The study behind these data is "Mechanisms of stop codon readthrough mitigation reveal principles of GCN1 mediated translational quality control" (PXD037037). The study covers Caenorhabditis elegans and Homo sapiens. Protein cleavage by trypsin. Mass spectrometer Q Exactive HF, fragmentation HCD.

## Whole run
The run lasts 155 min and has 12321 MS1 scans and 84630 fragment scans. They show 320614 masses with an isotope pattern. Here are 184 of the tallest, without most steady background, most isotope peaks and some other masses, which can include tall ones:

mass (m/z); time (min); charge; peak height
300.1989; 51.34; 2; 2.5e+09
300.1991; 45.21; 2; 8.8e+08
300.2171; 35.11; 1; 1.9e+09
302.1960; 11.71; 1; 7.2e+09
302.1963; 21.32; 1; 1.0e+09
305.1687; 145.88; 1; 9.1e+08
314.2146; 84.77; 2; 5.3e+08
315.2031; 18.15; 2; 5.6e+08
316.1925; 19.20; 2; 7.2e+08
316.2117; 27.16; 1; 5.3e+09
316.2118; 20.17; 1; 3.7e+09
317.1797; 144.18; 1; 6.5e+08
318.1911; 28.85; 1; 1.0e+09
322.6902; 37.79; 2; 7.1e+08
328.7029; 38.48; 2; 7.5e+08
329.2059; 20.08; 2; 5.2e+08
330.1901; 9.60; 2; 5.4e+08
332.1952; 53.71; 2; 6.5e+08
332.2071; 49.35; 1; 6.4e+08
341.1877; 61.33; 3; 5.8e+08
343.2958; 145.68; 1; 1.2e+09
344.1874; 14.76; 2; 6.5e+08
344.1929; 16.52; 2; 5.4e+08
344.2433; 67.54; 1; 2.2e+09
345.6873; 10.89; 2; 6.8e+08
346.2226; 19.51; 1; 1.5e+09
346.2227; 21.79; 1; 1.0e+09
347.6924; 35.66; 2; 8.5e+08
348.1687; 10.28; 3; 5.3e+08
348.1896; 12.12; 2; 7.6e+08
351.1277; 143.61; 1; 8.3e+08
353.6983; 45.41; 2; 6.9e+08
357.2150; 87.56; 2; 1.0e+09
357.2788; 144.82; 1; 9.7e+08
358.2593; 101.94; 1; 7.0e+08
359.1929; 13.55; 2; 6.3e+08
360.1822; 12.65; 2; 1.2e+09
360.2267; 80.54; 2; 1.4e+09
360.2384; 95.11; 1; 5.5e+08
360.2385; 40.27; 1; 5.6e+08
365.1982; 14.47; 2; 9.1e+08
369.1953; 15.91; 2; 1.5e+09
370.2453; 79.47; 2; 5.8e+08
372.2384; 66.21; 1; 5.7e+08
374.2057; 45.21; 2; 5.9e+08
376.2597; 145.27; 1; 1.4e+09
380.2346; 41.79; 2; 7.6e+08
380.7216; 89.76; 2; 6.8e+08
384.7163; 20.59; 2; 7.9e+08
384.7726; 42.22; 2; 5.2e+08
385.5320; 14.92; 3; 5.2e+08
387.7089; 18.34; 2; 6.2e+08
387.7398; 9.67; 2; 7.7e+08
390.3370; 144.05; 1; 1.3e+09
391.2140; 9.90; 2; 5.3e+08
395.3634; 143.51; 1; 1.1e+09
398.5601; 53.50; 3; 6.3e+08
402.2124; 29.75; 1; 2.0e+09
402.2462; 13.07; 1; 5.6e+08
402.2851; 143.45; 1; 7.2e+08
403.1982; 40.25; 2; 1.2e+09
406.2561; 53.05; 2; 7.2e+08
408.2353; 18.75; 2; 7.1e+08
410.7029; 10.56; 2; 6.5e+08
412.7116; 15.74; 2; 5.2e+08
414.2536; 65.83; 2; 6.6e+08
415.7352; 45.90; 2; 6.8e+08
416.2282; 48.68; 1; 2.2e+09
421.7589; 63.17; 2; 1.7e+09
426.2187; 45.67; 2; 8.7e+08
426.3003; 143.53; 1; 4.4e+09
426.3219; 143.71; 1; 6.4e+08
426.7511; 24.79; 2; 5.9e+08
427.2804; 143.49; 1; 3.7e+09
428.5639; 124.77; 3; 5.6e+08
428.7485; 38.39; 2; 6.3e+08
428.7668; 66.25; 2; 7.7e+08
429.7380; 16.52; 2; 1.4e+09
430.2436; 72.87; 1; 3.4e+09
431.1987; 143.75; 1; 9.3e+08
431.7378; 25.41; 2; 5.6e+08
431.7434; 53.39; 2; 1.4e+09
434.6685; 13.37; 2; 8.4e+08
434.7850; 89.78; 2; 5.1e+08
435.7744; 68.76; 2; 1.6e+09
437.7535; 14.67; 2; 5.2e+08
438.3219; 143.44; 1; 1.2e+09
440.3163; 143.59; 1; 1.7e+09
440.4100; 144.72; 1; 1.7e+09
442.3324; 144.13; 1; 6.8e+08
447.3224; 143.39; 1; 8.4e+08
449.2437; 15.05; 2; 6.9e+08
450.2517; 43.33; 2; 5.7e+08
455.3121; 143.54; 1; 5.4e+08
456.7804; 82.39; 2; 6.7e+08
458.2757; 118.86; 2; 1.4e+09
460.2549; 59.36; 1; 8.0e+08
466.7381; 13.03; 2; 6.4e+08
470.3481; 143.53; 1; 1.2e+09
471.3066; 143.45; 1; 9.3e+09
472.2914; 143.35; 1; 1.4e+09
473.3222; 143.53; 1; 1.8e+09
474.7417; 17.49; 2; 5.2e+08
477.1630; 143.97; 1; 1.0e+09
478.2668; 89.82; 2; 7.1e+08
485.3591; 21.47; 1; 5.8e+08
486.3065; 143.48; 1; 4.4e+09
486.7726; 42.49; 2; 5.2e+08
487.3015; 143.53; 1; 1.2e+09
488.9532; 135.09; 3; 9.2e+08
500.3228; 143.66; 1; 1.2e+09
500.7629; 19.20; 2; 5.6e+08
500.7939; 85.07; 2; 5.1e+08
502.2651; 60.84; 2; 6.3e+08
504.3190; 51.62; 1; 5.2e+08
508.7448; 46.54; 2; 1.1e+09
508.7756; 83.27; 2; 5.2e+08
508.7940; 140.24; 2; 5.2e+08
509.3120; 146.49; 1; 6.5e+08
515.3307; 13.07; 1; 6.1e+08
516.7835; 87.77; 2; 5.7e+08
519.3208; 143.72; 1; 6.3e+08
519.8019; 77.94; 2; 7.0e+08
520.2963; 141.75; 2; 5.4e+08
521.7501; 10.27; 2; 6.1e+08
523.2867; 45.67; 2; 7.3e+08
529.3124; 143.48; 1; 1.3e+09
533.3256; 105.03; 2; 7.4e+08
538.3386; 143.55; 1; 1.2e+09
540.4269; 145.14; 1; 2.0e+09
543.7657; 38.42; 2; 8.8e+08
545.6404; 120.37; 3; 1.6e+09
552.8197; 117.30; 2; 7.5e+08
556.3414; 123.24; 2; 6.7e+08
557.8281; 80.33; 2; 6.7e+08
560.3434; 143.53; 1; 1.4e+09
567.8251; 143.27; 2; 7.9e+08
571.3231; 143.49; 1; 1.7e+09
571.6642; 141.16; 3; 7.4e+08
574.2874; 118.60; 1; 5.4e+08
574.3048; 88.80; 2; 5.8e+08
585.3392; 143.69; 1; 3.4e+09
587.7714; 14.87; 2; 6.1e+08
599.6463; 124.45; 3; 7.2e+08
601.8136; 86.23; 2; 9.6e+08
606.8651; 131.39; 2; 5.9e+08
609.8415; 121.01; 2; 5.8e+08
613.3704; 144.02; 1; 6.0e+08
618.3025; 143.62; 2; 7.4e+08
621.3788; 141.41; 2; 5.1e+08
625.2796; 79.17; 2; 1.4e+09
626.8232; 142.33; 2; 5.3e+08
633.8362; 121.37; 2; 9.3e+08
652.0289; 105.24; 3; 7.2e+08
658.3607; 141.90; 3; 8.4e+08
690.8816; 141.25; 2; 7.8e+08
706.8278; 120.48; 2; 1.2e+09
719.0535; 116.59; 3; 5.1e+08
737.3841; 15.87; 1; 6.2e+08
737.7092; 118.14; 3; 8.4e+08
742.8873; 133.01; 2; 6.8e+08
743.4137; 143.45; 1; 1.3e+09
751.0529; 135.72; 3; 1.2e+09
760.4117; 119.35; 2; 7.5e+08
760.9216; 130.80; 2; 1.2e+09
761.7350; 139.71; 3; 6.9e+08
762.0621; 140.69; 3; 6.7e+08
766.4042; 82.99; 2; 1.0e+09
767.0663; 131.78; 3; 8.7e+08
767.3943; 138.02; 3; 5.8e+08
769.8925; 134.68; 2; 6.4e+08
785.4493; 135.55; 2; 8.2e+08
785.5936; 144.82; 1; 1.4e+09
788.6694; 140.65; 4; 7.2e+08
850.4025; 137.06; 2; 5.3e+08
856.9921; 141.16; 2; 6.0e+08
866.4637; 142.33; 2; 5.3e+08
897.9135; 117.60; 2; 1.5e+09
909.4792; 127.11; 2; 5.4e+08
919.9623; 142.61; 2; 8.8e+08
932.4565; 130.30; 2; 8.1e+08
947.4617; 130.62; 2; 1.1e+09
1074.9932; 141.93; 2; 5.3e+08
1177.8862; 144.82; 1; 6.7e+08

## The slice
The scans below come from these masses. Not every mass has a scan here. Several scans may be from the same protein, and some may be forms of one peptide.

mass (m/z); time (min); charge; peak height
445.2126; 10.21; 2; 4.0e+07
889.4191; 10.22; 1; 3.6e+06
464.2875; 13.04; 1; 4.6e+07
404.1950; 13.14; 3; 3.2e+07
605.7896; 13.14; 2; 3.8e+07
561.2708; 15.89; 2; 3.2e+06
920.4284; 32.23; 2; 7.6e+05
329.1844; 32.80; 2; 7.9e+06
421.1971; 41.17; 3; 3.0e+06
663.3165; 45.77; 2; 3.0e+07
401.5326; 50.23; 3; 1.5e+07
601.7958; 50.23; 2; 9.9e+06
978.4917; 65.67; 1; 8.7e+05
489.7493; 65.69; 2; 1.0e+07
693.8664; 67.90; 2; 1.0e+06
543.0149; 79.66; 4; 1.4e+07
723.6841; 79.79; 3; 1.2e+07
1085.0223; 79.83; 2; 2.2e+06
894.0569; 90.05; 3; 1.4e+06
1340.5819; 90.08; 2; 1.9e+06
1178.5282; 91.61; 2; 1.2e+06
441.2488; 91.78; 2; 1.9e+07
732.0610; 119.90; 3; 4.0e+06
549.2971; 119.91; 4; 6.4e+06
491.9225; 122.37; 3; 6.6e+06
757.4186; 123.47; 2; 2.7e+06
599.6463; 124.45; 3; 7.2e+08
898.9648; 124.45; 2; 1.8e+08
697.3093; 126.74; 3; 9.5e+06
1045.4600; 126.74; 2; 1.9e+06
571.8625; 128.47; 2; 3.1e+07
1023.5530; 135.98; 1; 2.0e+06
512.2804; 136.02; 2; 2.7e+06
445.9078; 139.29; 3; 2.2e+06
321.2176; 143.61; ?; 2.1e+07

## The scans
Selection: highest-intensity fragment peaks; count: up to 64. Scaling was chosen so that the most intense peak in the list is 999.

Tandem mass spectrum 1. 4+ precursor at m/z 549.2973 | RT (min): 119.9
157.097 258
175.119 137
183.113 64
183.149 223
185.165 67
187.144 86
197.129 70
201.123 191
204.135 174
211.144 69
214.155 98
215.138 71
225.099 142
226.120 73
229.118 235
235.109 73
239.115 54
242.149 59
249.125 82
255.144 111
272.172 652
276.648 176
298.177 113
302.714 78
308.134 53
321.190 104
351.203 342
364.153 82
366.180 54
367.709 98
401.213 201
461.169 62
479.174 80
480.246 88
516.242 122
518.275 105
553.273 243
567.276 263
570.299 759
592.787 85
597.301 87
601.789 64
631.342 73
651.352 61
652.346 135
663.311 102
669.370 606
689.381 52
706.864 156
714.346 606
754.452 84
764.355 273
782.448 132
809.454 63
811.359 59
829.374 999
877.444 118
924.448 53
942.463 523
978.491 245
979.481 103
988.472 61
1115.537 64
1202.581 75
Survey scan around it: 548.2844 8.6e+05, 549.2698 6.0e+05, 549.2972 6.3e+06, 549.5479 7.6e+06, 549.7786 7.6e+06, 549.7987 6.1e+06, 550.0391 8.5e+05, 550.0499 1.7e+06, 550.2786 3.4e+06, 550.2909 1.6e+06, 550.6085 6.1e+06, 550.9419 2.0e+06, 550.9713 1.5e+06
Best match: QLRGDVLPLSHTITFDEPR - 0.99
From: Large ribosomal subunit protein eL13 (rpl-13, P91128)
Ions assigned: y1 at 175.119 | LS-H2O internal at 183.113 | LP-CO internal at 183.149 | TI-CO internal at 187.144 | TI-H2O internal at 197.129 | LS internal at 201.123 | LP internal at 211.144 | a2 at 214.155 | TI internal at 215.138 | SH internal at 225.099 | HT internal at 239.115 | b2 at 242.149 | TF internal at 249.125 | y2-NH3 at 255.144 | y2 at 272.172 | b5-H2O 2+ at 276.648 | PLS internal at 298.177 | TFD internal at 364.153 | y3 at 401.213 | y4 at 516.242 | b5-NH3 at 553.273 | b5 at 570.299 | y10-H2O 2+ at 592.787 | y10 2+ at 601.789 | b6-H2O at 651.352 | b6-NH3 at 652.346 | y5 at 663.311 | b6 at 669.370 | y18 3+ at 689.381 | y12 2+ at 706.864 | a7 at 754.452 | y6 at 764.355 | b7 at 782.448 | y7 at 877.444 | y8 at 978.491 | y9 at 1115.537 | y10 at 1202.581

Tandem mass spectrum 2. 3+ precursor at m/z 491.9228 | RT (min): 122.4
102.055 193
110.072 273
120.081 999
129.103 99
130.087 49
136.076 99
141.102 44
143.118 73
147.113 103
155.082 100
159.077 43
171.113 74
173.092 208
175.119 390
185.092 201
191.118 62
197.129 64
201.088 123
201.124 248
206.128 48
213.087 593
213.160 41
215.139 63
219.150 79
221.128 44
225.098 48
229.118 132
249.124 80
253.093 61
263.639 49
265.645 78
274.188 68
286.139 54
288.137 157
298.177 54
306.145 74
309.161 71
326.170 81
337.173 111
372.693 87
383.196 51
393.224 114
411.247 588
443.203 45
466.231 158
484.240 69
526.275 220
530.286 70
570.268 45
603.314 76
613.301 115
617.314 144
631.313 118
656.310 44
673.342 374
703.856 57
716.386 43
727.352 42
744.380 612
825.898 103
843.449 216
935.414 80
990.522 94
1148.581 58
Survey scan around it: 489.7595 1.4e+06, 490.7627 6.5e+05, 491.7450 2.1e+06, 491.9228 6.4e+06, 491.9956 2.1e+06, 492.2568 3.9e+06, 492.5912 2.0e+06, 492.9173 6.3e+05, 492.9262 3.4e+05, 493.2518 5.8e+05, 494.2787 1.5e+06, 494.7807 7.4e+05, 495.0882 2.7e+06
Best match: PDIGTFVAFDHVR - 0.99
From: 4-hydroxyphenylpyruvate dioxygenase (hpd-1, Q22633)
Ions assigned: Imm-H at 110.072 | Imm-F at 120.081 | IG-CO internal at 143.118 | GT internal at 159.077 | IG internal at 171.113 | y1 at 175.119 | a2 at 185.092 | DI-CO internal at 201.124 | y3 2+ at 206.128 | b2 at 213.087 | TF-CO internal at 221.128 | DH-CO internal at 225.098 | DI internal at 229.118 | TF internal at 249.124 | DH internal at 253.093 | y4 2+ at 263.639 | y2 at 274.188 | DIG internal at 286.139 | a3 at 298.177 | GTF internal at 306.145 | b3 at 326.170 | y5 2+ at 337.173 | y6 2+ at 372.693 | b4 at 383.196 | y3 at 411.247 | b5-H2O at 466.231 | b5 at 484.240 | y4 at 526.275 | a6 at 603.314 | b6-H2O at 613.301 | b6 at 631.313 | y5-NH3 at 656.310 | y5 at 673.342 | y6-NH3 at 727.352 | y6 at 744.380 | y7 at 843.449 | y8 at 990.522 | y10 at 1148.581

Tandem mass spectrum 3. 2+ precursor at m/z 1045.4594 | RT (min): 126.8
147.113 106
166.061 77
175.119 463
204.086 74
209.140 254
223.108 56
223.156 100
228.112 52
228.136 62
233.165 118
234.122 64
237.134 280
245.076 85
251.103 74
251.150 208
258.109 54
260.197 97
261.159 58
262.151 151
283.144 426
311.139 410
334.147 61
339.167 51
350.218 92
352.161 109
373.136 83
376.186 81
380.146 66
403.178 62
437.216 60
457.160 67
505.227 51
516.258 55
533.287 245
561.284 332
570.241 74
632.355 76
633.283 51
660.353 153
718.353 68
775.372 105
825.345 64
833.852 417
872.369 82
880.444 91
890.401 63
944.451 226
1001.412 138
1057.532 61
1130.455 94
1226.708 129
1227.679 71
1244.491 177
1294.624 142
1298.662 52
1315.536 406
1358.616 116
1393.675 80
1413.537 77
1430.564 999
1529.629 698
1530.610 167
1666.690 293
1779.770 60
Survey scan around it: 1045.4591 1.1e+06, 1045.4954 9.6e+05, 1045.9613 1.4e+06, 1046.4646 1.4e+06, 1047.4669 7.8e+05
Best match: YFIHVDANEEQC[Carbamidomethyl]FFDR - 0.99
From: Suppressor/enhancer of lin-12 protein 9 (sel-9, O17528)
Ions assigned: y1 at 175.119 | HV-CO internal at 209.140 | IH-CO internal at 223.156 | FI-CO internal at 233.165 | HV internal at 237.134 | IH internal at 251.150 | EQ internal at 258.109 | FI internal at 261.159 | a2 at 283.144 | b2 at 311.139 | IHV internal at 350.218 | HVD internal at 352.161 | NEE internal at 373.136 | y3 at 437.216 | a4 at 533.287 | b4 at 561.284 | a5 at 632.355 | b5 at 660.353 | b6 at 775.372 | y13-NH3 2+ at 825.345 | y13 2+ at 833.852 | y6 at 872.369 | y14 2+ at 890.401 | y7 at 1001.412 | y8 at 1130.455 | y9 at 1244.491 | y10 at 1315.536 | y11-NH3 at 1413.537 | y11 at 1430.564 | y12 at 1529.629 | y13 at 1666.690 | y14 at 1779.770

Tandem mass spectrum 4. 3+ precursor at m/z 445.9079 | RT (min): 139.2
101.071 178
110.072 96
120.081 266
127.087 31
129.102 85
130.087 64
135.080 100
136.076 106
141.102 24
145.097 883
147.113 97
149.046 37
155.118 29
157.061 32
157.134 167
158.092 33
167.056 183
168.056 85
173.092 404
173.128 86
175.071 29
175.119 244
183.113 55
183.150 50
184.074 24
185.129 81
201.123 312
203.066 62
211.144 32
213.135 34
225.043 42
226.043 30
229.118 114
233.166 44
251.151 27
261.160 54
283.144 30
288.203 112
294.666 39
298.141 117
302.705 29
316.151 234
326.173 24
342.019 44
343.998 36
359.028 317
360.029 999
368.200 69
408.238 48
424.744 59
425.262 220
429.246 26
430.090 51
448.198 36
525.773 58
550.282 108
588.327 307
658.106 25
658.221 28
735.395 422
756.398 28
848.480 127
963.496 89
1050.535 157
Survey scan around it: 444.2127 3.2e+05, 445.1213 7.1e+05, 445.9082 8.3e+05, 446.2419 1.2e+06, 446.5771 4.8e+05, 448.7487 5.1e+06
Best match: TALSDIFYHLR - 0.99
From: Ectopic P granules protein 5 (epg-5, Q18892)
Ions assigned: Imm-H at 110.072 | Imm-F at 120.081 | Imm-Y at 136.076 | a2 at 145.097 | AL-CO internal at 157.134 | y1-NH3 at 158.092 | b2 at 173.092 | LS-CO internal at 173.128 | SD-CO internal at 175.071 | y1 at 175.119 | LS-H2O internal at 183.113 | AL internal at 185.129 | LS internal at 201.123 | SD internal at 203.066 | y3 2+ at 213.135 | DI internal at 229.118 | IF-CO internal at 233.166 | HL internal at 251.151 | IF internal at 261.160 | y2 at 288.203 | y4 2+ at 294.666 | LSD-H2O internal at 298.141 | LSD internal at 316.151 | y5 2+ at 368.200 | y3-NH3 at 408.238 | y6 2+ at 424.744 | y3 at 425.262 | FYH internal at 448.198 | y8 2+ at 525.773 | y4 at 588.327 | y5 at 735.395 | y6 at 848.480 | y7 at 963.496 | y8 at 1050.535

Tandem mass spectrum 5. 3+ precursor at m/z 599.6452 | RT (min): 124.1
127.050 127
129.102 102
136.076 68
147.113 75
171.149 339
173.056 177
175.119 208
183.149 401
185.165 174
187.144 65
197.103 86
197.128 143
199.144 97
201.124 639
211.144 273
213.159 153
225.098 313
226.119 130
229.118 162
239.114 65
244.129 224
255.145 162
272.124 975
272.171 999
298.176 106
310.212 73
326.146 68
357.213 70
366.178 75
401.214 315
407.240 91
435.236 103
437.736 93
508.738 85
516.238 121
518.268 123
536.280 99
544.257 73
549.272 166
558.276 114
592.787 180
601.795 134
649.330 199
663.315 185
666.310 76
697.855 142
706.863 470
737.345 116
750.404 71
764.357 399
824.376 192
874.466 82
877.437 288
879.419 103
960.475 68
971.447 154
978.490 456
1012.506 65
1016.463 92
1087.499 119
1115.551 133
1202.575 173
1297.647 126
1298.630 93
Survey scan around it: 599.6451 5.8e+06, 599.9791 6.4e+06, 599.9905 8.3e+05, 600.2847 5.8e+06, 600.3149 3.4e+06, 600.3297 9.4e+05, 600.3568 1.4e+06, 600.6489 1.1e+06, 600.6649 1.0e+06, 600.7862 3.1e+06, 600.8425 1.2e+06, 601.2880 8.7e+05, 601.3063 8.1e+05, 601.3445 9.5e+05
Compared with scan 1, this peptide measures about 397.25 Da lighter. Shared peaks include that scan's y5, y6, y7, y8, y9, y10, y10 2+ and y12 2+. Moved by the same mass: scan 1's b5 to 173.056 (b2 here), b6 to 272.124 (b3 here).
Best match: GDVLPLSHTITFDEPR - 0.99
From: Large ribosomal subunit protein eL13 (rpl-13, P91128)
Ions assigned: b2 at 173.056 | y1 at 175.119 | LP-CO internal at 183.149 | VL-CO internal at 185.165 | SH-CO internal at 197.103 | LS internal at 201.124 | LP internal at 211.144 | VL internal at 213.159 | SH internal at 225.098 | HT internal at 239.114 | a3 at 244.129 | y2-NH3 at 255.145 | b3 at 272.124 | y2 at 272.171 | PLS internal at 298.176 | VLP internal at 310.212 | SHT internal at 326.146 | y3 at 401.214 | PLSH internal at 435.236 | y4 at 516.238 | PLSHT internal at 536.280 | y9-H2O 2+ at 549.272 | y9 2+ at 558.276 | y10-H2O 2+ at 592.787 | y10 2+ at 601.795 | y11-H2O 2+ at 649.330 | y5 at 663.315 | y12-H2O 2+ at 697.855 | y12 2+ at 706.863 | y6 at 764.357 | y7 at 877.437 | y8-H2O at 960.475 | y8 at 978.490 | y9 at 1115.551 | y10 at 1202.575 | y11-H2O at 1297.647 | y11-NH3 at 1298.630
Probable co-eluting peptide: DIFSAFDEQK (2+), giving y1 at 147.113 | b2 at 229.118 | y5 at 666.310 | y6 at 737.345 | y7 at 824.376 | y8 at 971.447

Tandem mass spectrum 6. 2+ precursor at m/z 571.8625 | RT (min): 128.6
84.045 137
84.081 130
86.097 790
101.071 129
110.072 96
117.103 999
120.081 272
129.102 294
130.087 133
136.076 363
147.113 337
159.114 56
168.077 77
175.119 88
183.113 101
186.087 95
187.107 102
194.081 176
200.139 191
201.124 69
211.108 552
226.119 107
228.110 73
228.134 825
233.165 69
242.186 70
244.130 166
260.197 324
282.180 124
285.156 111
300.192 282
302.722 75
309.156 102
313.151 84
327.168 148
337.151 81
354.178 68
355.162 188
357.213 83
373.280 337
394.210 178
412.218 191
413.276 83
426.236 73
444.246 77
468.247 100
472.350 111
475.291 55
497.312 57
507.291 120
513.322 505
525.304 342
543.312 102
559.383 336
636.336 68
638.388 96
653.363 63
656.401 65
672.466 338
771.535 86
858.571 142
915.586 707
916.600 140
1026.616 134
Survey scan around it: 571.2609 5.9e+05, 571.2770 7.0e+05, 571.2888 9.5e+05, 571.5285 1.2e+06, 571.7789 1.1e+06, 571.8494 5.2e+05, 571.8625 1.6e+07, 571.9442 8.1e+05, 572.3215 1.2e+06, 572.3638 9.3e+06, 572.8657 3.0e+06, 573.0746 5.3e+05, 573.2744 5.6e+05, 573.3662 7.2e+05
Best match: VQGSVISVILK - 0.99
From: Prolyl carboxy peptidase like protein 5 (pcp-5, P34676)
Ions assigned: Imm-Q-NH3 at 84.045 | Imm-K-NH3 at 84.081 | Imm-L/I at 86.097 | Imm-Q at 101.071 | y1-H2O at 129.102 | y1-NH3 at 130.087 | y1 at 147.113 | SV-CO internal at 159.114 | IS-H2O internal at 183.113 | QG internal at 186.087 | SV internal at 187.107 | a2 at 200.139 | IS internal at 201.124 | b2-NH3 at 211.108 | GSV-H2O internal at 226.119 | b2 at 228.134 | y2-H2O at 242.186 | GSV internal at 244.130 | y2 at 260.197 | SVI-H2O internal at 282.180 | b3 at 285.156 | SVI internal at 300.192 | b4-H2O at 354.178 | b4-NH3 at 355.162 | GSVI internal at 357.213 | y3 at 373.280 | ISVI internal at 413.276 | y4 at 472.350 | y10-H2O 2+ at 513.322 | y5 at 559.383 | b7-H2O at 653.363 | y6 at 672.466 | y7 at 771.535 | y8 at 858.571 | y9 at 915.586 | y10-NH3 at 1026.616

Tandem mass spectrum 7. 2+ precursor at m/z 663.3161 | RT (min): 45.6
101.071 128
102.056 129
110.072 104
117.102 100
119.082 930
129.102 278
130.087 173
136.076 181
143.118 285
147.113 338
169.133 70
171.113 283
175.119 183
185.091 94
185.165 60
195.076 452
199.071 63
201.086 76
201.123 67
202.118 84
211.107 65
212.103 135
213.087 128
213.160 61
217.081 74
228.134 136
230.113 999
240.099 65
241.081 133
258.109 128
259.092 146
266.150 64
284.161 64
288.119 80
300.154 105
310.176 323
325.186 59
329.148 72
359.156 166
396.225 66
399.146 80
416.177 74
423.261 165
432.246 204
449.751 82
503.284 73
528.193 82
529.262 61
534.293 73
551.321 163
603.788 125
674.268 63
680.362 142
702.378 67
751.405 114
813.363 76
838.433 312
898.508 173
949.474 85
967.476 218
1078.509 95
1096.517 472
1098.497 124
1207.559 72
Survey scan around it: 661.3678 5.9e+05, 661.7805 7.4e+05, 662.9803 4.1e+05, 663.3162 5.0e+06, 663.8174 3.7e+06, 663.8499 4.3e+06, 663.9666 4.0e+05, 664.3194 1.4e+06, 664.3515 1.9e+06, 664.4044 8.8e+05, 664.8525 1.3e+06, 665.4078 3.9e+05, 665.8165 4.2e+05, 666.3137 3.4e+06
Best match: TQEESAEQLYK - 0.99
From: Prolyl carboxy peptidase like protein 5 (pcp-5, P34676)
Ions assigned: Imm-Q at 101.071 | Imm-E at 102.056 | y1-H2O at 129.102 | y1-NH3 at 130.087 | Imm-Y at 136.076 | y1 at 147.113 | ES-H2O internal at 199.071 | AE internal at 201.086 | a2 at 202.118 | b2-H2O at 212.103 | b2-NH3 at 213.087 | ES internal at 217.081 | b2 at 230.113 | QE-H2O internal at 240.099 | EE-H2O internal at 241.081 | QE internal at 258.109 | EE internal at 259.092 | ESA internal at 288.119 | y2 at 310.176 | AEQ internal at 329.148 | b3 at 359.156 | SAEQ internal at 416.177 | y3 at 423.261 | y4-NH3 at 534.293 | y4 at 551.321 | y10-H2O 2+ at 603.788 | y5 at 680.362 | y6 at 751.405 | y7 at 838.433 | y8 at 967.476 | y9-H2O at 1078.509 | y9 at 1096.517 | y10-NH3 at 1207.559
Probable co-eluting peptide: AVEEPVQAAPTSK (2+), giving b2 at 171.113 | b3 at 300.154 | y4 at 432.246 | y5 at 503.284 | y7 at 702.378

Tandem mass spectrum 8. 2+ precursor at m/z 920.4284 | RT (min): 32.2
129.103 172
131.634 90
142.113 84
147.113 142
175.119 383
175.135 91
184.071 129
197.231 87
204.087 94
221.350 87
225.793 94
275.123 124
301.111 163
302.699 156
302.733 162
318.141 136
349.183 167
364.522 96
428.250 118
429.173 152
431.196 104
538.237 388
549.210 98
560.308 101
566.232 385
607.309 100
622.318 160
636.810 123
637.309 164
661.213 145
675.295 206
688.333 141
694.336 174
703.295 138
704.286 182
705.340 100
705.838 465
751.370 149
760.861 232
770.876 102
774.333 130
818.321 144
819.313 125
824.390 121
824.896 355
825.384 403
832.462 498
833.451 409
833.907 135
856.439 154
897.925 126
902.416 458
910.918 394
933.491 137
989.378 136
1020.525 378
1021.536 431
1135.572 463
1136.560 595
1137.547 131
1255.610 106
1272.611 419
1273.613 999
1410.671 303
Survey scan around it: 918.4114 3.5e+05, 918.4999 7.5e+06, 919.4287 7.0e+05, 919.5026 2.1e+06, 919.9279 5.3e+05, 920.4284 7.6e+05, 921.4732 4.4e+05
Best match: GDQQHHDSTPLSSVSSR as its M+2 isotope - 0.99
From: RRM domain-containing protein (sup-26, D5MCQ5)
Ions assigned: y1 at 175.119 | b3 at 301.111 | y3 at 349.183 | b4 at 429.173 | a5 at 538.237 | b5-NH3 at 549.210 | b5 at 566.232 | y6 at 622.318 | y12 2+ at 636.810 | y12 2+ isotope at 637.309 | a6 at 675.295 | b6 at 703.295 | y13 2+ at 705.340 | y13 2+ isotope at 705.838 | y14-NH3 2+ at 760.861 | b7 at 818.321 | y15-H2O 2+ at 824.390 | y15-NH3 2+ at 824.896 | y8 at 832.462 | precursor-NH3 2+ at 910.918 | y9 at 933.491 | b9-NH3 at 989.378 | y10 at 1020.525 | y10 isotope at 1021.536 | y11 at 1135.572 | y12-NH3 at 1255.610 | y12 at 1272.611 | y12 isotope at 1273.613

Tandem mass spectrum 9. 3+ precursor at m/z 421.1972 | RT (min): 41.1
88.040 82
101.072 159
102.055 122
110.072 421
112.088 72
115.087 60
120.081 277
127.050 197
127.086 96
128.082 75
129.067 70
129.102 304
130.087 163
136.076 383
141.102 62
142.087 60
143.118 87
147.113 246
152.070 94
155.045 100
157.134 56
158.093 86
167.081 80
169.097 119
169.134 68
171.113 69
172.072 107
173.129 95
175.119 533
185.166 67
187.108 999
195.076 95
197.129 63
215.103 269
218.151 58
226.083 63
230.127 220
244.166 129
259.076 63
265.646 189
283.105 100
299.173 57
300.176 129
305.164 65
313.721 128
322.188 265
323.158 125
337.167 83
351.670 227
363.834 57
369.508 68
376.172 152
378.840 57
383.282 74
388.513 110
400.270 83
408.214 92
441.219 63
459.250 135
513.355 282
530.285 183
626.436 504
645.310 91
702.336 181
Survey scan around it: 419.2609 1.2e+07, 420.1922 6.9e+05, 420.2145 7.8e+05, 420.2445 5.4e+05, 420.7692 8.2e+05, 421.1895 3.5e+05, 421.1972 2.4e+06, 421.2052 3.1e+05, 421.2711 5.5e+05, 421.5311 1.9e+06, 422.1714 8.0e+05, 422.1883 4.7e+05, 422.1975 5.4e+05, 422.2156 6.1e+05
Best match: GNQM[Oxidation]LGN[Deamidated]AHFR - 0.99
From: Large ribosomal subunit protein eL13 (rpl-13, P91128)
Ions assigned: Imm-Q at 101.072 | Imm-H at 110.072 | Imm-R-NH3 at 112.088 | Imm-F at 120.081 | b2-NH3 at 155.045 | y1-NH3 at 158.093 | b2 at 172.072 | y1 at 175.119 | y3 2+ at 230.127 | y4 2+ at 265.646 | b3-NH3 at 283.105 | y2-NH3 at 305.164 | y2 at 322.188 | y5 2+ at 323.158 | y6 2+ at 351.670 | y7 2+ at 408.214 | y3 at 459.250 | y4 at 530.285 | y5 at 645.310 | y6 at 702.336

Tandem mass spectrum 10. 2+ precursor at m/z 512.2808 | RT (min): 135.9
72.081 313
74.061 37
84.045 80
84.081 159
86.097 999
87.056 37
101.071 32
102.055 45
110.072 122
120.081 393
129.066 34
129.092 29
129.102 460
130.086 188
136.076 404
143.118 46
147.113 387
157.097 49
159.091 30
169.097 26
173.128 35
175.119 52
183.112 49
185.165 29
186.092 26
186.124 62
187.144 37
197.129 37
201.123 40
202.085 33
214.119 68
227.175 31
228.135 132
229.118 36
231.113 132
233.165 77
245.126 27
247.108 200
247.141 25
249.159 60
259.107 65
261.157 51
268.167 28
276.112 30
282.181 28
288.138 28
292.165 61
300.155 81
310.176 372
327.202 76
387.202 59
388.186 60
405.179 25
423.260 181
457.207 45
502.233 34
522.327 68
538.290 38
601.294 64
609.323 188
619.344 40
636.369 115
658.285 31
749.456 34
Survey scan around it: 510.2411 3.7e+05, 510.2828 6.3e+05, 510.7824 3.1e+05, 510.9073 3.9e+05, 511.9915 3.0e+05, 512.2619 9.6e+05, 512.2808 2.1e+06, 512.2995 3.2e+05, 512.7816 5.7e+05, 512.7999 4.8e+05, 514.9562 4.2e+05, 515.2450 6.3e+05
Best match: [Gln->pyro-Glu]-QYLNVLYK - 0.99
From: Prolyl carboxy peptidase like protein 5 (pcp-5, P34676)
Ions assigned: Imm-V at 72.081 | a1 at 84.045 | Imm-K-NH3 at 84.081 | Imm-L/I at 86.097 | Imm-N at 87.056 | Imm-Q at 101.071 | y1-H2O at 129.102 | y1-NH3 at 130.086 | Imm-Y at 136.076 | y1 at 147.113 | NV-CO internal at 186.124 | NV internal at 214.119 | LN internal at 228.135 | a2 at 247.108 | y2-H2O at 292.165 | y2 at 310.176 | LNV internal at 327.202 | b3 at 388.186 | y3 at 423.260 | b4 at 502.233 | y4 at 522.327 | b5 at 601.294 | y5-NH3 at 619.344 | y5 at 636.369 | y6 at 749.456

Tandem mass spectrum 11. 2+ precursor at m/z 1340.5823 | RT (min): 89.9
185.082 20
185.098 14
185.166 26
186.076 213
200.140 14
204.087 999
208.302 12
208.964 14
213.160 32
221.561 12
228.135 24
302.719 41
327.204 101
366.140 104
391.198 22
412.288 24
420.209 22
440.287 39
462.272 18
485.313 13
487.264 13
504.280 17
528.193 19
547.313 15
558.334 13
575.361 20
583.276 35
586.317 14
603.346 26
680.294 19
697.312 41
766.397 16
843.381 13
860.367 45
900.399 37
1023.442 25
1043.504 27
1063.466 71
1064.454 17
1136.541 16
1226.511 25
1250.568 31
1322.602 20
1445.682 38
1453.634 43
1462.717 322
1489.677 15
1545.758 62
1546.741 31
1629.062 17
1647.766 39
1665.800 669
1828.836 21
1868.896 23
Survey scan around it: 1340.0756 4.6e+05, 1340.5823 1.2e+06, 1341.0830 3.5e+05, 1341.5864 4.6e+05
Best match: IVNLYYN[Glycan:HexNAc2Hex5]YTGDK as its M+1 isotope - 0.90
From: Prolyl carboxy peptidase like protein 5 (pcp-5, P34676)
Ions assigned: a2 at 185.166 | oxonium HexNAc-H2O at 186.076 | NL-CO internal at 200.140 | oxonium HexNAc at 204.087 | b2 at 213.160 | NL internal at 228.135 | b3 at 327.204 | oxonium HexHexNAc at 366.140 | NLY internal at 391.198 | y4 at 420.209 | b4 at 440.287 | oxonium Hex2HexNAc at 528.193 | y5 at 583.276 | b5-NH3 at 586.317 | b5 at 603.346 | y6-NH3 at 680.294 | y6 at 697.312 | y7 at 860.367 | y8 at 1023.442 | b8 at 1043.504 | y9 at 1136.541 | y10 at 1250.568 | Y0 at 1462.717 | Y1 at 1665.800 | Y2 at 1868.896

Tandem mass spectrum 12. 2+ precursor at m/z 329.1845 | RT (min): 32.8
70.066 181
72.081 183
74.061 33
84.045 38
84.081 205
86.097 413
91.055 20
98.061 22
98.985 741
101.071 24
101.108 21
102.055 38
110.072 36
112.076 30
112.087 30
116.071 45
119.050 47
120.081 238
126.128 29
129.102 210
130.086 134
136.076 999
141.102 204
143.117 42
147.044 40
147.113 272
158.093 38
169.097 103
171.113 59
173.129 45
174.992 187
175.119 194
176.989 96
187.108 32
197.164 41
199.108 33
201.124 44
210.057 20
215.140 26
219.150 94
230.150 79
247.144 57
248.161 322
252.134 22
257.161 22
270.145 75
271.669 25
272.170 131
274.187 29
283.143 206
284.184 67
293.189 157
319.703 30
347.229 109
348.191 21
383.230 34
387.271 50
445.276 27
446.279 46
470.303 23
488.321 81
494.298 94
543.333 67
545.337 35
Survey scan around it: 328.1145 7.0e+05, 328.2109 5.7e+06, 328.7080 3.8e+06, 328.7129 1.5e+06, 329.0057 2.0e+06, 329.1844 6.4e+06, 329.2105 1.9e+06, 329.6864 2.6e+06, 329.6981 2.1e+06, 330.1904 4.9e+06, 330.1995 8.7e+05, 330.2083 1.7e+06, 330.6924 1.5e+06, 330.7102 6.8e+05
Best match: no reliable match

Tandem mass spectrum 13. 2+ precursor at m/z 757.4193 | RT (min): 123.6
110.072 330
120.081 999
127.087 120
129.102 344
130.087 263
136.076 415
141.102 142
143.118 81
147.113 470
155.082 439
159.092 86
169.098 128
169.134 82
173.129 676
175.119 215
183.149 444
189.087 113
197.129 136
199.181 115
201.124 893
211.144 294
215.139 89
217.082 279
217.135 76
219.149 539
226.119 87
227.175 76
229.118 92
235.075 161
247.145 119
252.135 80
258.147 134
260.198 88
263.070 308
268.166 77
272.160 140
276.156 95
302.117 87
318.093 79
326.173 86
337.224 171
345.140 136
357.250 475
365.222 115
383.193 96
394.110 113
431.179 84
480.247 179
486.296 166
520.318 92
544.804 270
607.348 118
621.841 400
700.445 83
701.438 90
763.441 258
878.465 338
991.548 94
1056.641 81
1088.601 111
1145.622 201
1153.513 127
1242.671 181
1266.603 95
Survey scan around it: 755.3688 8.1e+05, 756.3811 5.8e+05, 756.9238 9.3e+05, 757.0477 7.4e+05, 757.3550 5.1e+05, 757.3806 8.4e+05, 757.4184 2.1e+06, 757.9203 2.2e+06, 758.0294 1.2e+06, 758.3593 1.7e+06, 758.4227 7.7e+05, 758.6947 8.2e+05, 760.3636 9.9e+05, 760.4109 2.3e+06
Best match: SLAPGPIDGVSYPLK - 0.99
From: Density-regulated protein homolog (Y47D3A.21, Q9NAH4)
Ions assigned: PG-CO internal at 127.087 | y1-H2O at 129.102 | y1-NH3 at 130.087 | Imm-Y at 136.076 | AP-CO internal at 141.102 | y1 at 147.113 | PG internal at 155.082 | AP internal at 169.098 | a2 at 173.129 | PI-CO internal at 183.149 | b2 at 201.124 | PI internal at 211.144 | APG internal at 226.119 | ID internal at 229.118 | PGP internal at 252.135 | y2 at 260.198 | GPI internal at 268.166 | b3 at 272.160 | PID internal at 326.173 | y3 at 357.250 | PGPI internal at 365.222 | GPID internal at 383.193 | PGPID internal at 480.247 | y4 at 520.318 | y10 2+ at 544.804 | y5 at 607.348 | y12 2+ at 621.841 | y7 at 763.441 | y8 at 878.465 | y9 at 991.548 | y10 at 1088.601 | y11 at 1145.622 | y12 at 1242.671

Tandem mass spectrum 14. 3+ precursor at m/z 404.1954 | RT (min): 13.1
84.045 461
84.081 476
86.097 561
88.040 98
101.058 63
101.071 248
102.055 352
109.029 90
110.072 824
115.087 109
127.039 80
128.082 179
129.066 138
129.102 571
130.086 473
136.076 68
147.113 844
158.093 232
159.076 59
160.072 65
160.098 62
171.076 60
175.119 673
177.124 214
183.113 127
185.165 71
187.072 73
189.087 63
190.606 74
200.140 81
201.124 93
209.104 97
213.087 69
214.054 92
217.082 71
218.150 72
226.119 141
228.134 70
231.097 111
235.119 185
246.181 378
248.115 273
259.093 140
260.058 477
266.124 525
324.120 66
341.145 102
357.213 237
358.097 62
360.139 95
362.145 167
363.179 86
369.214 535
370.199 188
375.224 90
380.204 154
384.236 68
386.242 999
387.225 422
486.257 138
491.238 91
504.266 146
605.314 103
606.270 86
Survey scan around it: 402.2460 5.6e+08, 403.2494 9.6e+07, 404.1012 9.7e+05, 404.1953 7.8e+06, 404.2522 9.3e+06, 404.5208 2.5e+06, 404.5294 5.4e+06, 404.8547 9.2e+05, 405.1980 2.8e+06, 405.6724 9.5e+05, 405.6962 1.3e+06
Best match: GAHPQDTEEVK - 0.99
From: Prolyl carboxy peptidase like protein 5 (pcp-5, P34676)
Ions assigned: Imm-E-H2O at 84.045 | Imm-K-NH3 at 84.081 | Imm-D at 88.040 | a2 at 101.071 | Imm-E at 102.055 | Imm-H at 110.072 | b2 at 129.066 | y1-H2O at 129.102 | y1-NH3 at 130.086 | y1 at 147.113 | y2 at 246.181 | b3-H2O at 248.115 | b3 at 266.124 | PQD internal at 341.145 | y3-H2O at 357.213 | TEE internal at 360.139 | b4 at 363.179 | y3 at 375.224 | y4-H2O at 486.257 | b5 at 491.238 | y4 at 504.266 | y5 at 605.314

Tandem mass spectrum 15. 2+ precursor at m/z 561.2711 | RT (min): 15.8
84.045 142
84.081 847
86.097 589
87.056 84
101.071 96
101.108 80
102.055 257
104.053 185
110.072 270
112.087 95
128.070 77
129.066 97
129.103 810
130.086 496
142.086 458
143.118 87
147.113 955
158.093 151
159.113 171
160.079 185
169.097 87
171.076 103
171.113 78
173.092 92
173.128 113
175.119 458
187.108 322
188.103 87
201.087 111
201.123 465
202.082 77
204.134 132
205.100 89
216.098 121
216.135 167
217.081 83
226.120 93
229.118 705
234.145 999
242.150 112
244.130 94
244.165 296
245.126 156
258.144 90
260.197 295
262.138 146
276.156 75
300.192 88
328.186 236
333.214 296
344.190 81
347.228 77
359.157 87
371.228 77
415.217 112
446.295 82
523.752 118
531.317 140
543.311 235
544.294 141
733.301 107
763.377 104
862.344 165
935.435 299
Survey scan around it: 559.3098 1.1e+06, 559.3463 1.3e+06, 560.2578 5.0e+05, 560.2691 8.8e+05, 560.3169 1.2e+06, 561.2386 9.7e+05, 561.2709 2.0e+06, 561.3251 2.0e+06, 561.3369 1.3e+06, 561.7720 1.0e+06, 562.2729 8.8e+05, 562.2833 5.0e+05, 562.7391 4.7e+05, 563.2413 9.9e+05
Best match: K[Carboxymethyl]GDSSAEELK - 0.75
From: Large ribosomal subunit protein eL13 (rpl-13, P91128) (or a close relative), if the peptide is right
Ions assigned: Imm-E-H2O at 84.045 | Imm-K-NH3 at 84.081 | Imm-L/I at 86.097 | Imm-K at 101.108 | Imm-E at 102.055 | y1-H2O at 129.103 | y1-NH3 at 130.086 | y1 at 147.113 | a1 at 159.113 | a2 at 216.135 | b2-H2O at 226.120 | b2 at 244.130 | y2 at 260.197 | b3 at 359.157 | y3-H2O at 371.228 | b7 at 733.301 | y7 at 763.377 | b8 at 862.344 | y9 at 935.435

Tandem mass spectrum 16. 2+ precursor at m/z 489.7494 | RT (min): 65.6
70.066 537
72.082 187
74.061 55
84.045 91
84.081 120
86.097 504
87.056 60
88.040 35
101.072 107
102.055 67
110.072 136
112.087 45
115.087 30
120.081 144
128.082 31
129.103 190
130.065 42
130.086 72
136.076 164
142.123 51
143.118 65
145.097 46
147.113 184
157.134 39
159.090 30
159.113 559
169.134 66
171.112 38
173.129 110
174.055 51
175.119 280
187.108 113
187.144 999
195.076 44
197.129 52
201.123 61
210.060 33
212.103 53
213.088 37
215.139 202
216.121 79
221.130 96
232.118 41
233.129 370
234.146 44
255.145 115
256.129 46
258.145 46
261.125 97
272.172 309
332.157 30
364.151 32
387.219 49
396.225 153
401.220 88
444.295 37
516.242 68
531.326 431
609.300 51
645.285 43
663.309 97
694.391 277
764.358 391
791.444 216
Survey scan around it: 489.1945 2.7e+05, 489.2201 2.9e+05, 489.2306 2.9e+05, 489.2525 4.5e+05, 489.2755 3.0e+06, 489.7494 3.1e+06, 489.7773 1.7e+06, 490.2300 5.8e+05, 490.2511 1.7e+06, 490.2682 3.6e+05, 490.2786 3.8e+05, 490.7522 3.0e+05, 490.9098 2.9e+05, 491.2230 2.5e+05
Compared with scan 5, the neutral mass is about 818.43 Da lighter. Recurring here: scan 5's y1, y2, y4, y5 and y6.
Best match: TITFDEPR - 0.99
From: Large ribosomal subunit protein eL13 (rpl-13, P91128)
Ions assigned: Imm-P at 70.066 | a1 at 74.061 | Imm-E-H2O at 84.045 | Imm-L/I at 86.097 | Imm-D at 88.040 | Imm-E at 102.055 | Imm-R-NH3 at 112.087 | Imm-F at 120.081 | y1 at 175.119 | a2 at 187.144 | b2-H2O at 197.129 | b2 at 215.139 | y2-NH3 at 255.145 | y2 at 272.172 | y5 2+ at 332.157 | TFD internal at 364.151 | y4 at 516.242 | y5 at 663.309 | y6 at 764.358

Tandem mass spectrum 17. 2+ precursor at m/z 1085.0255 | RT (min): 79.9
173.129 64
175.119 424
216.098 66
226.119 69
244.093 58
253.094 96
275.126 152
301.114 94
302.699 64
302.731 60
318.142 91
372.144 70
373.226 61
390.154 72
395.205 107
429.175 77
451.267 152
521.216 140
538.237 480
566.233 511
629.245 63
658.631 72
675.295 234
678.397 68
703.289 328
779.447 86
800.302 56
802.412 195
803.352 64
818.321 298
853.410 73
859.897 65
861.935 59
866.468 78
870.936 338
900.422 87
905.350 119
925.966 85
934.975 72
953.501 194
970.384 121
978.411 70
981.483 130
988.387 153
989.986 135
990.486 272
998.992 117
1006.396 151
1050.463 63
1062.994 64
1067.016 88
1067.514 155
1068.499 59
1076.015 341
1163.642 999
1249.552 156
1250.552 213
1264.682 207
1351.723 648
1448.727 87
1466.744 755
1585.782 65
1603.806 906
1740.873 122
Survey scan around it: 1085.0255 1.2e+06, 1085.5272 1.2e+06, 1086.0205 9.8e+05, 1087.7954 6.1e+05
Best match: GDQQHHDSTPLSSTNLYIR - 0.99
From: a variant or close relative of RRM domain-containing protein (sup-26, D5MCQ5)
Ions assigned: y1 at 175.119 | TN internal at 216.098 | DQ internal at 244.093 | HD internal at 253.094 | HH internal at 275.126 | b3 at 301.114 | HHD internal at 390.154 | b4 at 429.175 | y3 at 451.267 | a5 at 538.237 | b5 at 566.233 | a6 at 675.295 | y5 at 678.397 | b6 at 703.289 | y6 at 779.447 | b7-H2O at 800.302 | y14 2+ at 802.412 | b15 2+ at 803.352 | b7 at 818.321 | b16 2+ at 859.897 | y15-H2O 2+ at 861.935 | y7 at 866.468 | y15 2+ at 870.936 | b8 at 905.350 | y16-H2O 2+ at 925.966 | y16 2+ at 934.975 | y8 at 953.501 | b9-H2O at 988.387 | y17-H2O 2+ at 989.986 | y17-NH3 2+ at 990.486 | y17 2+ at 998.992 | b9 at 1006.396 | precursor-H2O 2+ at 1076.015 | y10 at 1163.642 | y11 at 1264.682 | y12 at 1351.723 | y13-H2O at 1448.727 | y13 at 1466.744 | y14-H2O at 1585.782 | y14 at 1603.806 | y15 at 1740.873

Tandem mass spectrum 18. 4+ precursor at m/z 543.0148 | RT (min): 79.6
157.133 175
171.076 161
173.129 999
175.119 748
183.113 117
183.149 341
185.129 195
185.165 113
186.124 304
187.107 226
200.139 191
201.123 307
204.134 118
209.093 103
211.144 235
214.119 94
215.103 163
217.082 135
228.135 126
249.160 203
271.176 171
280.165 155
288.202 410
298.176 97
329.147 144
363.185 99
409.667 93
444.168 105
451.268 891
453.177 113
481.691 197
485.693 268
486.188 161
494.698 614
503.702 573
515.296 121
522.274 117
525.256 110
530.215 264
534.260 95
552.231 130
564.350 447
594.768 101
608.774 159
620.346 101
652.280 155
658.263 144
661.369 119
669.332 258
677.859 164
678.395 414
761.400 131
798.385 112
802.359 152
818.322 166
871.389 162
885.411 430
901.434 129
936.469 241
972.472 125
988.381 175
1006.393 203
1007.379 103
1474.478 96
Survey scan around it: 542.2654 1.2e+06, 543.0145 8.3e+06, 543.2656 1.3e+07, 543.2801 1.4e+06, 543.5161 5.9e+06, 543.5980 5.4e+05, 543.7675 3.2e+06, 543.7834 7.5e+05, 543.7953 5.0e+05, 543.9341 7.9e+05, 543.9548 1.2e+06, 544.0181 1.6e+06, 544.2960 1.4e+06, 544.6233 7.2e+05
The same neutral mass as scan 17, at another charge and at about the same time. Recurring here: scan 17's b7, b9, y1, y3 and y5.
Best match: GDQQHHDSTPLSSTNLYIR - 0.99
From: a variant or close relative of RRM domain-containing protein (sup-26, D5MCQ5)
Ions assigned: LS-CO internal at 173.129 | y1 at 175.119 | LS-H2O internal at 183.113 | PL-CO internal at 183.149 | NL-CO internal at 200.139 | LS internal at 201.123 | PL internal at 211.144 | NL internal at 228.135 | y2-NH3 at 271.176 | PLS-H2O internal at 280.165 | y2 at 288.202 | PLS internal at 298.176 | b7 2+ at 409.667 | b8-H2O 2+ at 444.168 | y3 at 451.268 | b8 2+ at 453.177 | b9-H2O 2+ at 494.698 | b9 2+ at 503.702 | b10 2+ at 552.231 | y4 at 564.350 | b11 2+ at 608.774 | b12 2+ at 652.280 | y5-NH3 at 661.369 | y5 at 678.395 | b7 at 818.322 | y8-NH3 at 936.469 | b9-H2O at 988.381 | b9 at 1006.393

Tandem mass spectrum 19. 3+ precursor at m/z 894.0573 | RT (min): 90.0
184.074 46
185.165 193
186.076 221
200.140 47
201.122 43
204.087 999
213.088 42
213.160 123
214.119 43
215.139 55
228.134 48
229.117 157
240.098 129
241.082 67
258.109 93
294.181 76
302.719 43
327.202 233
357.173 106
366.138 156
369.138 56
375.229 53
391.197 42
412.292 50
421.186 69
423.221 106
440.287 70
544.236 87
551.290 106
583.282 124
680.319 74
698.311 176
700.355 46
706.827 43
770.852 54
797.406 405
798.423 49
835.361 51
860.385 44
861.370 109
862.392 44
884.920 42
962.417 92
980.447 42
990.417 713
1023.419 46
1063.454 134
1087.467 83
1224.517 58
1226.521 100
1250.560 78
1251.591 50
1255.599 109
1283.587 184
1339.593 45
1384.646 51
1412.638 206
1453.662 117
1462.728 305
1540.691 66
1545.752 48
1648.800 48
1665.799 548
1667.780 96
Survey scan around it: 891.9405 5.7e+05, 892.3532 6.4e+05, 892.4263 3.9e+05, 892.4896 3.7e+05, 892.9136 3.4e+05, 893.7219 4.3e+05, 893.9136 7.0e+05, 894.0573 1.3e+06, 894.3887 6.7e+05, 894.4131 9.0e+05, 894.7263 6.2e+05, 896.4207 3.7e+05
Best match: IVNLYYN[Glycan:HexNAc2Hex5]YTGDK as its M+1 isotope - 0.90
From: Prolyl carboxy peptidase like protein 5 (pcp-5, P34676)
Ions assigned: a2 at 185.165 | oxonium HexNAc-H2O at 186.076 | oxonium HexNAc at 204.087 | b2 at 213.160 | b3 at 327.202 | oxonium HexHexNAc at 366.138 | NLY internal at 391.197 | a4 at 412.292 | b4 at 440.287 | y5 at 583.282 | y7 at 860.385 | y10 at 1250.560 | Y0 at 1462.728 | Y1 at 1665.799

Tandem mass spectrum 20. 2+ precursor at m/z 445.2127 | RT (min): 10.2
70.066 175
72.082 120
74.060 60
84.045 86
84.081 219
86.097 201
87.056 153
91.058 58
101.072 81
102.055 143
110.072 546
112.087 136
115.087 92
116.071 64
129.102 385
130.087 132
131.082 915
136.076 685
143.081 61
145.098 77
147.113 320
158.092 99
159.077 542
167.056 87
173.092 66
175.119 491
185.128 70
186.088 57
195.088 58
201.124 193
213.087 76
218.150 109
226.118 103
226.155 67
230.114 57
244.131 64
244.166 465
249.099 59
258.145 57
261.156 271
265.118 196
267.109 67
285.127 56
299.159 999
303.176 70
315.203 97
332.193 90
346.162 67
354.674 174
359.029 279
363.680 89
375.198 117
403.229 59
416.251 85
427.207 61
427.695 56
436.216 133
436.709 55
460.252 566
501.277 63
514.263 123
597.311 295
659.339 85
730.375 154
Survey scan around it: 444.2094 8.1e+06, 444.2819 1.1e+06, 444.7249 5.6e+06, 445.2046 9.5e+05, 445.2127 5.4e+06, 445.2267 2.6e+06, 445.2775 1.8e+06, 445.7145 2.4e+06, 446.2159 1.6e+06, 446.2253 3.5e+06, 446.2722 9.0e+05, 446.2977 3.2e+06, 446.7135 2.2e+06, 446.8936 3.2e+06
Best match: YEHGVER - 0.99
From: NADH dehydrogenase [ubiquinone] 1 alpha subcomplex subunit 2 (ndua-2, Q9XWG2)
Ions assigned: Imm-V at 72.082 | Imm-E-H2O at 84.045 | Imm-E at 102.055 | Imm-H at 110.072 | Imm-R-NH3 at 112.087 | Imm-Y at 136.076 | y1-NH3 at 158.092 | y1 at 175.119 | a2 at 265.118 | y5 2+ at 299.159 | y6-H2O 2+ at 354.674 | y6 2+ at 363.680 | y3 at 403.229 | y4 at 460.252 | y5 at 597.311

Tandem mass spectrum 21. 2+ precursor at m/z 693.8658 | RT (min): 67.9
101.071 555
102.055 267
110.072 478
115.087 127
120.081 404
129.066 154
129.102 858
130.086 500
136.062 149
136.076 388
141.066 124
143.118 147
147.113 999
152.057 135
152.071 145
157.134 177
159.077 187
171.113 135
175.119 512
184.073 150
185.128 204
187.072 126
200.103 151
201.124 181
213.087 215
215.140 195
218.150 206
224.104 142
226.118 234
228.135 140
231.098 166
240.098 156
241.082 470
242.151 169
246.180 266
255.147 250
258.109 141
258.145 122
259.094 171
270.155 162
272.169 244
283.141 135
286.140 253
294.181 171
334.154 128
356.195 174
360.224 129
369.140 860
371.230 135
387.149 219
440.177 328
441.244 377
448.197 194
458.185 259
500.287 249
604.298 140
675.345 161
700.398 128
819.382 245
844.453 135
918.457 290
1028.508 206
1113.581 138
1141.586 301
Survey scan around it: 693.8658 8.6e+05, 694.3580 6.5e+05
Best match: LAGNIVAANSVDDK - 0.80
From: Vacuolar protein sorting-associated protein 72 homolog (vps-72, Q93230), if the peptide is right
Ions assigned: y1-H2O at 129.102 | y1-NH3 at 130.086 | y1 at 147.113 | a2 at 157.134 | b2 at 185.128 | b3 at 242.151 | b4 at 356.195 | y8 at 819.382 | y9 at 918.457

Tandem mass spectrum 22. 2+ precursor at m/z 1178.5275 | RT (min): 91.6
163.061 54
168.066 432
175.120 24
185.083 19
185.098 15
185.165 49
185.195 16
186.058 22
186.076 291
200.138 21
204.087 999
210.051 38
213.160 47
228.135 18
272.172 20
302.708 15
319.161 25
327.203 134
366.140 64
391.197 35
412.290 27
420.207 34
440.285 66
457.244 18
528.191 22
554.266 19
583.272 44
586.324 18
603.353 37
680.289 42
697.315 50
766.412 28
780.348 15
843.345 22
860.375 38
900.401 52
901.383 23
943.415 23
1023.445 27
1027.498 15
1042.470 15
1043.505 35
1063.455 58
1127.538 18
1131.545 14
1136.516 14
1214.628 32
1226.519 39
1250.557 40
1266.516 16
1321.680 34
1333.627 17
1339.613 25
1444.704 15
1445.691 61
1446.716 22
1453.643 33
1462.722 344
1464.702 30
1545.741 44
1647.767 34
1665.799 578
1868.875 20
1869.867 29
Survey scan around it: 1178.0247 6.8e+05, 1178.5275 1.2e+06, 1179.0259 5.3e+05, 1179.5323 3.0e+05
Best match: IVNLYYN[Glycan:HexNAc2Hex3]YTGDK as its M+1 isotope - 0.90
From: Prolyl carboxy peptidase like protein 5 (pcp-5, P34676)
Ions assigned: oxonium HexNAc-2H2O at 168.066 | a2 at 185.165 | oxonium HexNAc-H2O at 186.076 | NL-CO internal at 200.138 | oxonium HexNAc at 204.087 | b2 at 213.160 | NL internal at 228.135 | y3 at 319.161 | b3 at 327.203 | oxonium HexHexNAc at 366.140 | NLY internal at 391.197 | a4 at 412.290 | y4 at 420.207 | b4 at 440.285 | oxonium Hex2HexNAc at 528.191 | y5 at 583.272 | b5-NH3 at 586.324 | b5 at 603.353 | y6-NH3 at 680.289 | y6 at 697.315 | b6 at 766.412 | y7-NH3 at 843.345 | y7 at 860.375 | y8 at 1023.445 | b8 at 1043.505 | b9-NH3 at 1127.538 | y9 at 1136.516 | y10 at 1250.557 | Y0 at 1462.722 | Y1 at 1665.799 | Y2 at 1868.875 | Y2 isotope at 1869.867

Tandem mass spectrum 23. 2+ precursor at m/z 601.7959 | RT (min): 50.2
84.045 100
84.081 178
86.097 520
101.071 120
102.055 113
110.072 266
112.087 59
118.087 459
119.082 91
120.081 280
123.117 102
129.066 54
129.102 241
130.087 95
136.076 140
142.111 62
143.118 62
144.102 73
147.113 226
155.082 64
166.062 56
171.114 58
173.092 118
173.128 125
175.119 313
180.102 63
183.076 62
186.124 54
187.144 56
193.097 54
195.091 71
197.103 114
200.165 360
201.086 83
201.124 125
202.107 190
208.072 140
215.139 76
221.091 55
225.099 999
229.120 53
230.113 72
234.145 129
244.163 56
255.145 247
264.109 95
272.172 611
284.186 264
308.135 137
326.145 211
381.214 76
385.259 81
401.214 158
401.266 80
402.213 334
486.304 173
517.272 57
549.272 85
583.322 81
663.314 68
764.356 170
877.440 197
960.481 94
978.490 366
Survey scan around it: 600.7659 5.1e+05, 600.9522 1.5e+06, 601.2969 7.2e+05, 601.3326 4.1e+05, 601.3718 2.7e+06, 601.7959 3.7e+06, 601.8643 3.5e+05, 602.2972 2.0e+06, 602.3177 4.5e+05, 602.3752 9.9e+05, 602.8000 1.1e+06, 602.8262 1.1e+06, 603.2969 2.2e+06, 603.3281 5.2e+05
Compared with scan 16, this peptide measures about 224.09 Da heavier. Recurring here: that scan's y1, y2, y5 and y6.
Best match: SHTITFDEPR - 0.99
From: Large ribosomal subunit protein eL13 (rpl-13, P91128)
Ions assigned: Imm-E-H2O at 84.045 | Imm-L/I at 86.097 | Imm-E at 102.055 | Imm-H at 110.072 | Imm-R-NH3 at 112.087 | Imm-F at 120.081 | y1 at 175.119 | TI-CO internal at 187.144 | a2 at 197.103 | TI internal at 215.139 | b2 at 225.099 | y2-NH3 at 255.145 | y2 at 272.172 | b3-H2O at 308.135 | b3 at 326.145 | y3 at 401.214 | y9-H2O 2+ at 549.272 | y5 at 663.314 | y6 at 764.356 | y7 at 877.440 | y8-H2O at 960.481 | y8 at 978.490

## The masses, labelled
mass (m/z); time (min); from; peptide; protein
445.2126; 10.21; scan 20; YEHGVER; ndua-2
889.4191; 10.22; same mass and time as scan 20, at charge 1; YEHGVER; ndua-2
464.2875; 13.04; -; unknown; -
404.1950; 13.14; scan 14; GAHPQDTEEVK; pcp-5
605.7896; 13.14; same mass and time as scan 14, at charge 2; GAHPQDTEEVK; pcp-5
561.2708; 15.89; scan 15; K[Carboxymethyl]GDSSAEELK (uncertain); rpl-13 (or a close relative), if the peptide is right
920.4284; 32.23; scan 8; GDQQHHDSTPLSSVSSR as its M+2 isotope; sup-26
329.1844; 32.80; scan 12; unknown; -
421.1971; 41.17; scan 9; GNQM[Oxidation]LGN[Deamidated]AHFR; rpl-13
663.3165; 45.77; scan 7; TQEESAEQLYK; pcp-5
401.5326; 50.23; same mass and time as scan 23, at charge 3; SHTITFDEPR; rpl-13
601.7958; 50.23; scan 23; SHTITFDEPR; rpl-13
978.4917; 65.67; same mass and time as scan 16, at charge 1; TITFDEPR; rpl-13
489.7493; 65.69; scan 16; TITFDEPR; rpl-13
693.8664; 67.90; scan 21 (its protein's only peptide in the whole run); LAGNIVAANSVDDK (uncertain); vps-72, if the peptide is right (rests on one peptide)
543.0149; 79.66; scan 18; GDQQHHDSTPLSSTNLYIR; a variant or close relative of sup-26
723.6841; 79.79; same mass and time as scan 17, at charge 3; GDQQHHDSTPLSSTNLYIR; a variant or close relative of sup-26
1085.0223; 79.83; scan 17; GDQQHHDSTPLSSTNLYIR; a variant or close relative of sup-26
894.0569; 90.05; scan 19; IVNLYYN[Glycan:HexNAc2Hex5]YTGDK as its M+1 isotope; pcp-5
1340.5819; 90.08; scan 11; IVNLYYN[Glycan:HexNAc2Hex5]YTGDK as its M+1 isotope; pcp-5
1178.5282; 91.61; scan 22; IVNLYYN[Glycan:HexNAc2Hex3]YTGDK as its M+1 isotope; pcp-5
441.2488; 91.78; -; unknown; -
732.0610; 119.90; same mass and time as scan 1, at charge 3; QLRGDVLPLSHTITFDEPR; rpl-13
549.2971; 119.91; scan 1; QLRGDVLPLSHTITFDEPR; rpl-13
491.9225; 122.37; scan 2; PDIGTFVAFDHVR; hpd-1
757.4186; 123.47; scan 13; SLAPGPIDGVSYPLK; Y47D3A.21
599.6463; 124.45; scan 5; GDVLPLSHTITFDEPR; rpl-13
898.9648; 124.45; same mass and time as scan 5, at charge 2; GDVLPLSHTITFDEPR; rpl-13
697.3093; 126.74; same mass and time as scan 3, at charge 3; YFIHVDANEEQC[Carbamidomethyl]FFDR; sel-9
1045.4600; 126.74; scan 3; YFIHVDANEEQC[Carbamidomethyl]FFDR; sel-9
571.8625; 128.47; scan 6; VQGSVISVILK; pcp-5
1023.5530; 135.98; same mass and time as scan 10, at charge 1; [Gln->pyro-Glu]-QYLNVLYK; pcp-5
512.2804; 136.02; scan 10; [Gln->pyro-Glu]-QYLNVLYK; pcp-5
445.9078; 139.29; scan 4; TALSDIFYHLR; epg-5
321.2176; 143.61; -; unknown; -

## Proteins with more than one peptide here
- Scans 1, 5, 9, 16 and 23: 5 peptides of Large ribosomal subunit protein eL13 (rpl-13, P91128). These scans cover residues 5-15 and 149-167 of its 207 residues. Scan 15 may belong here too.
- Scans 6, 7, 10, 11, 14, 19 and 22: 5 peptides of Prolyl carboxy peptidase like protein 5 (pcp-5, P34676). These scans cover residues 248-255, 315-337, 452-462 and 472-482 of its 507 residues.
- Scans 8, 17 and 18: 2 peptides of RRM domain-containing protein (sup-26, D5MCQ5) or of its close relatives.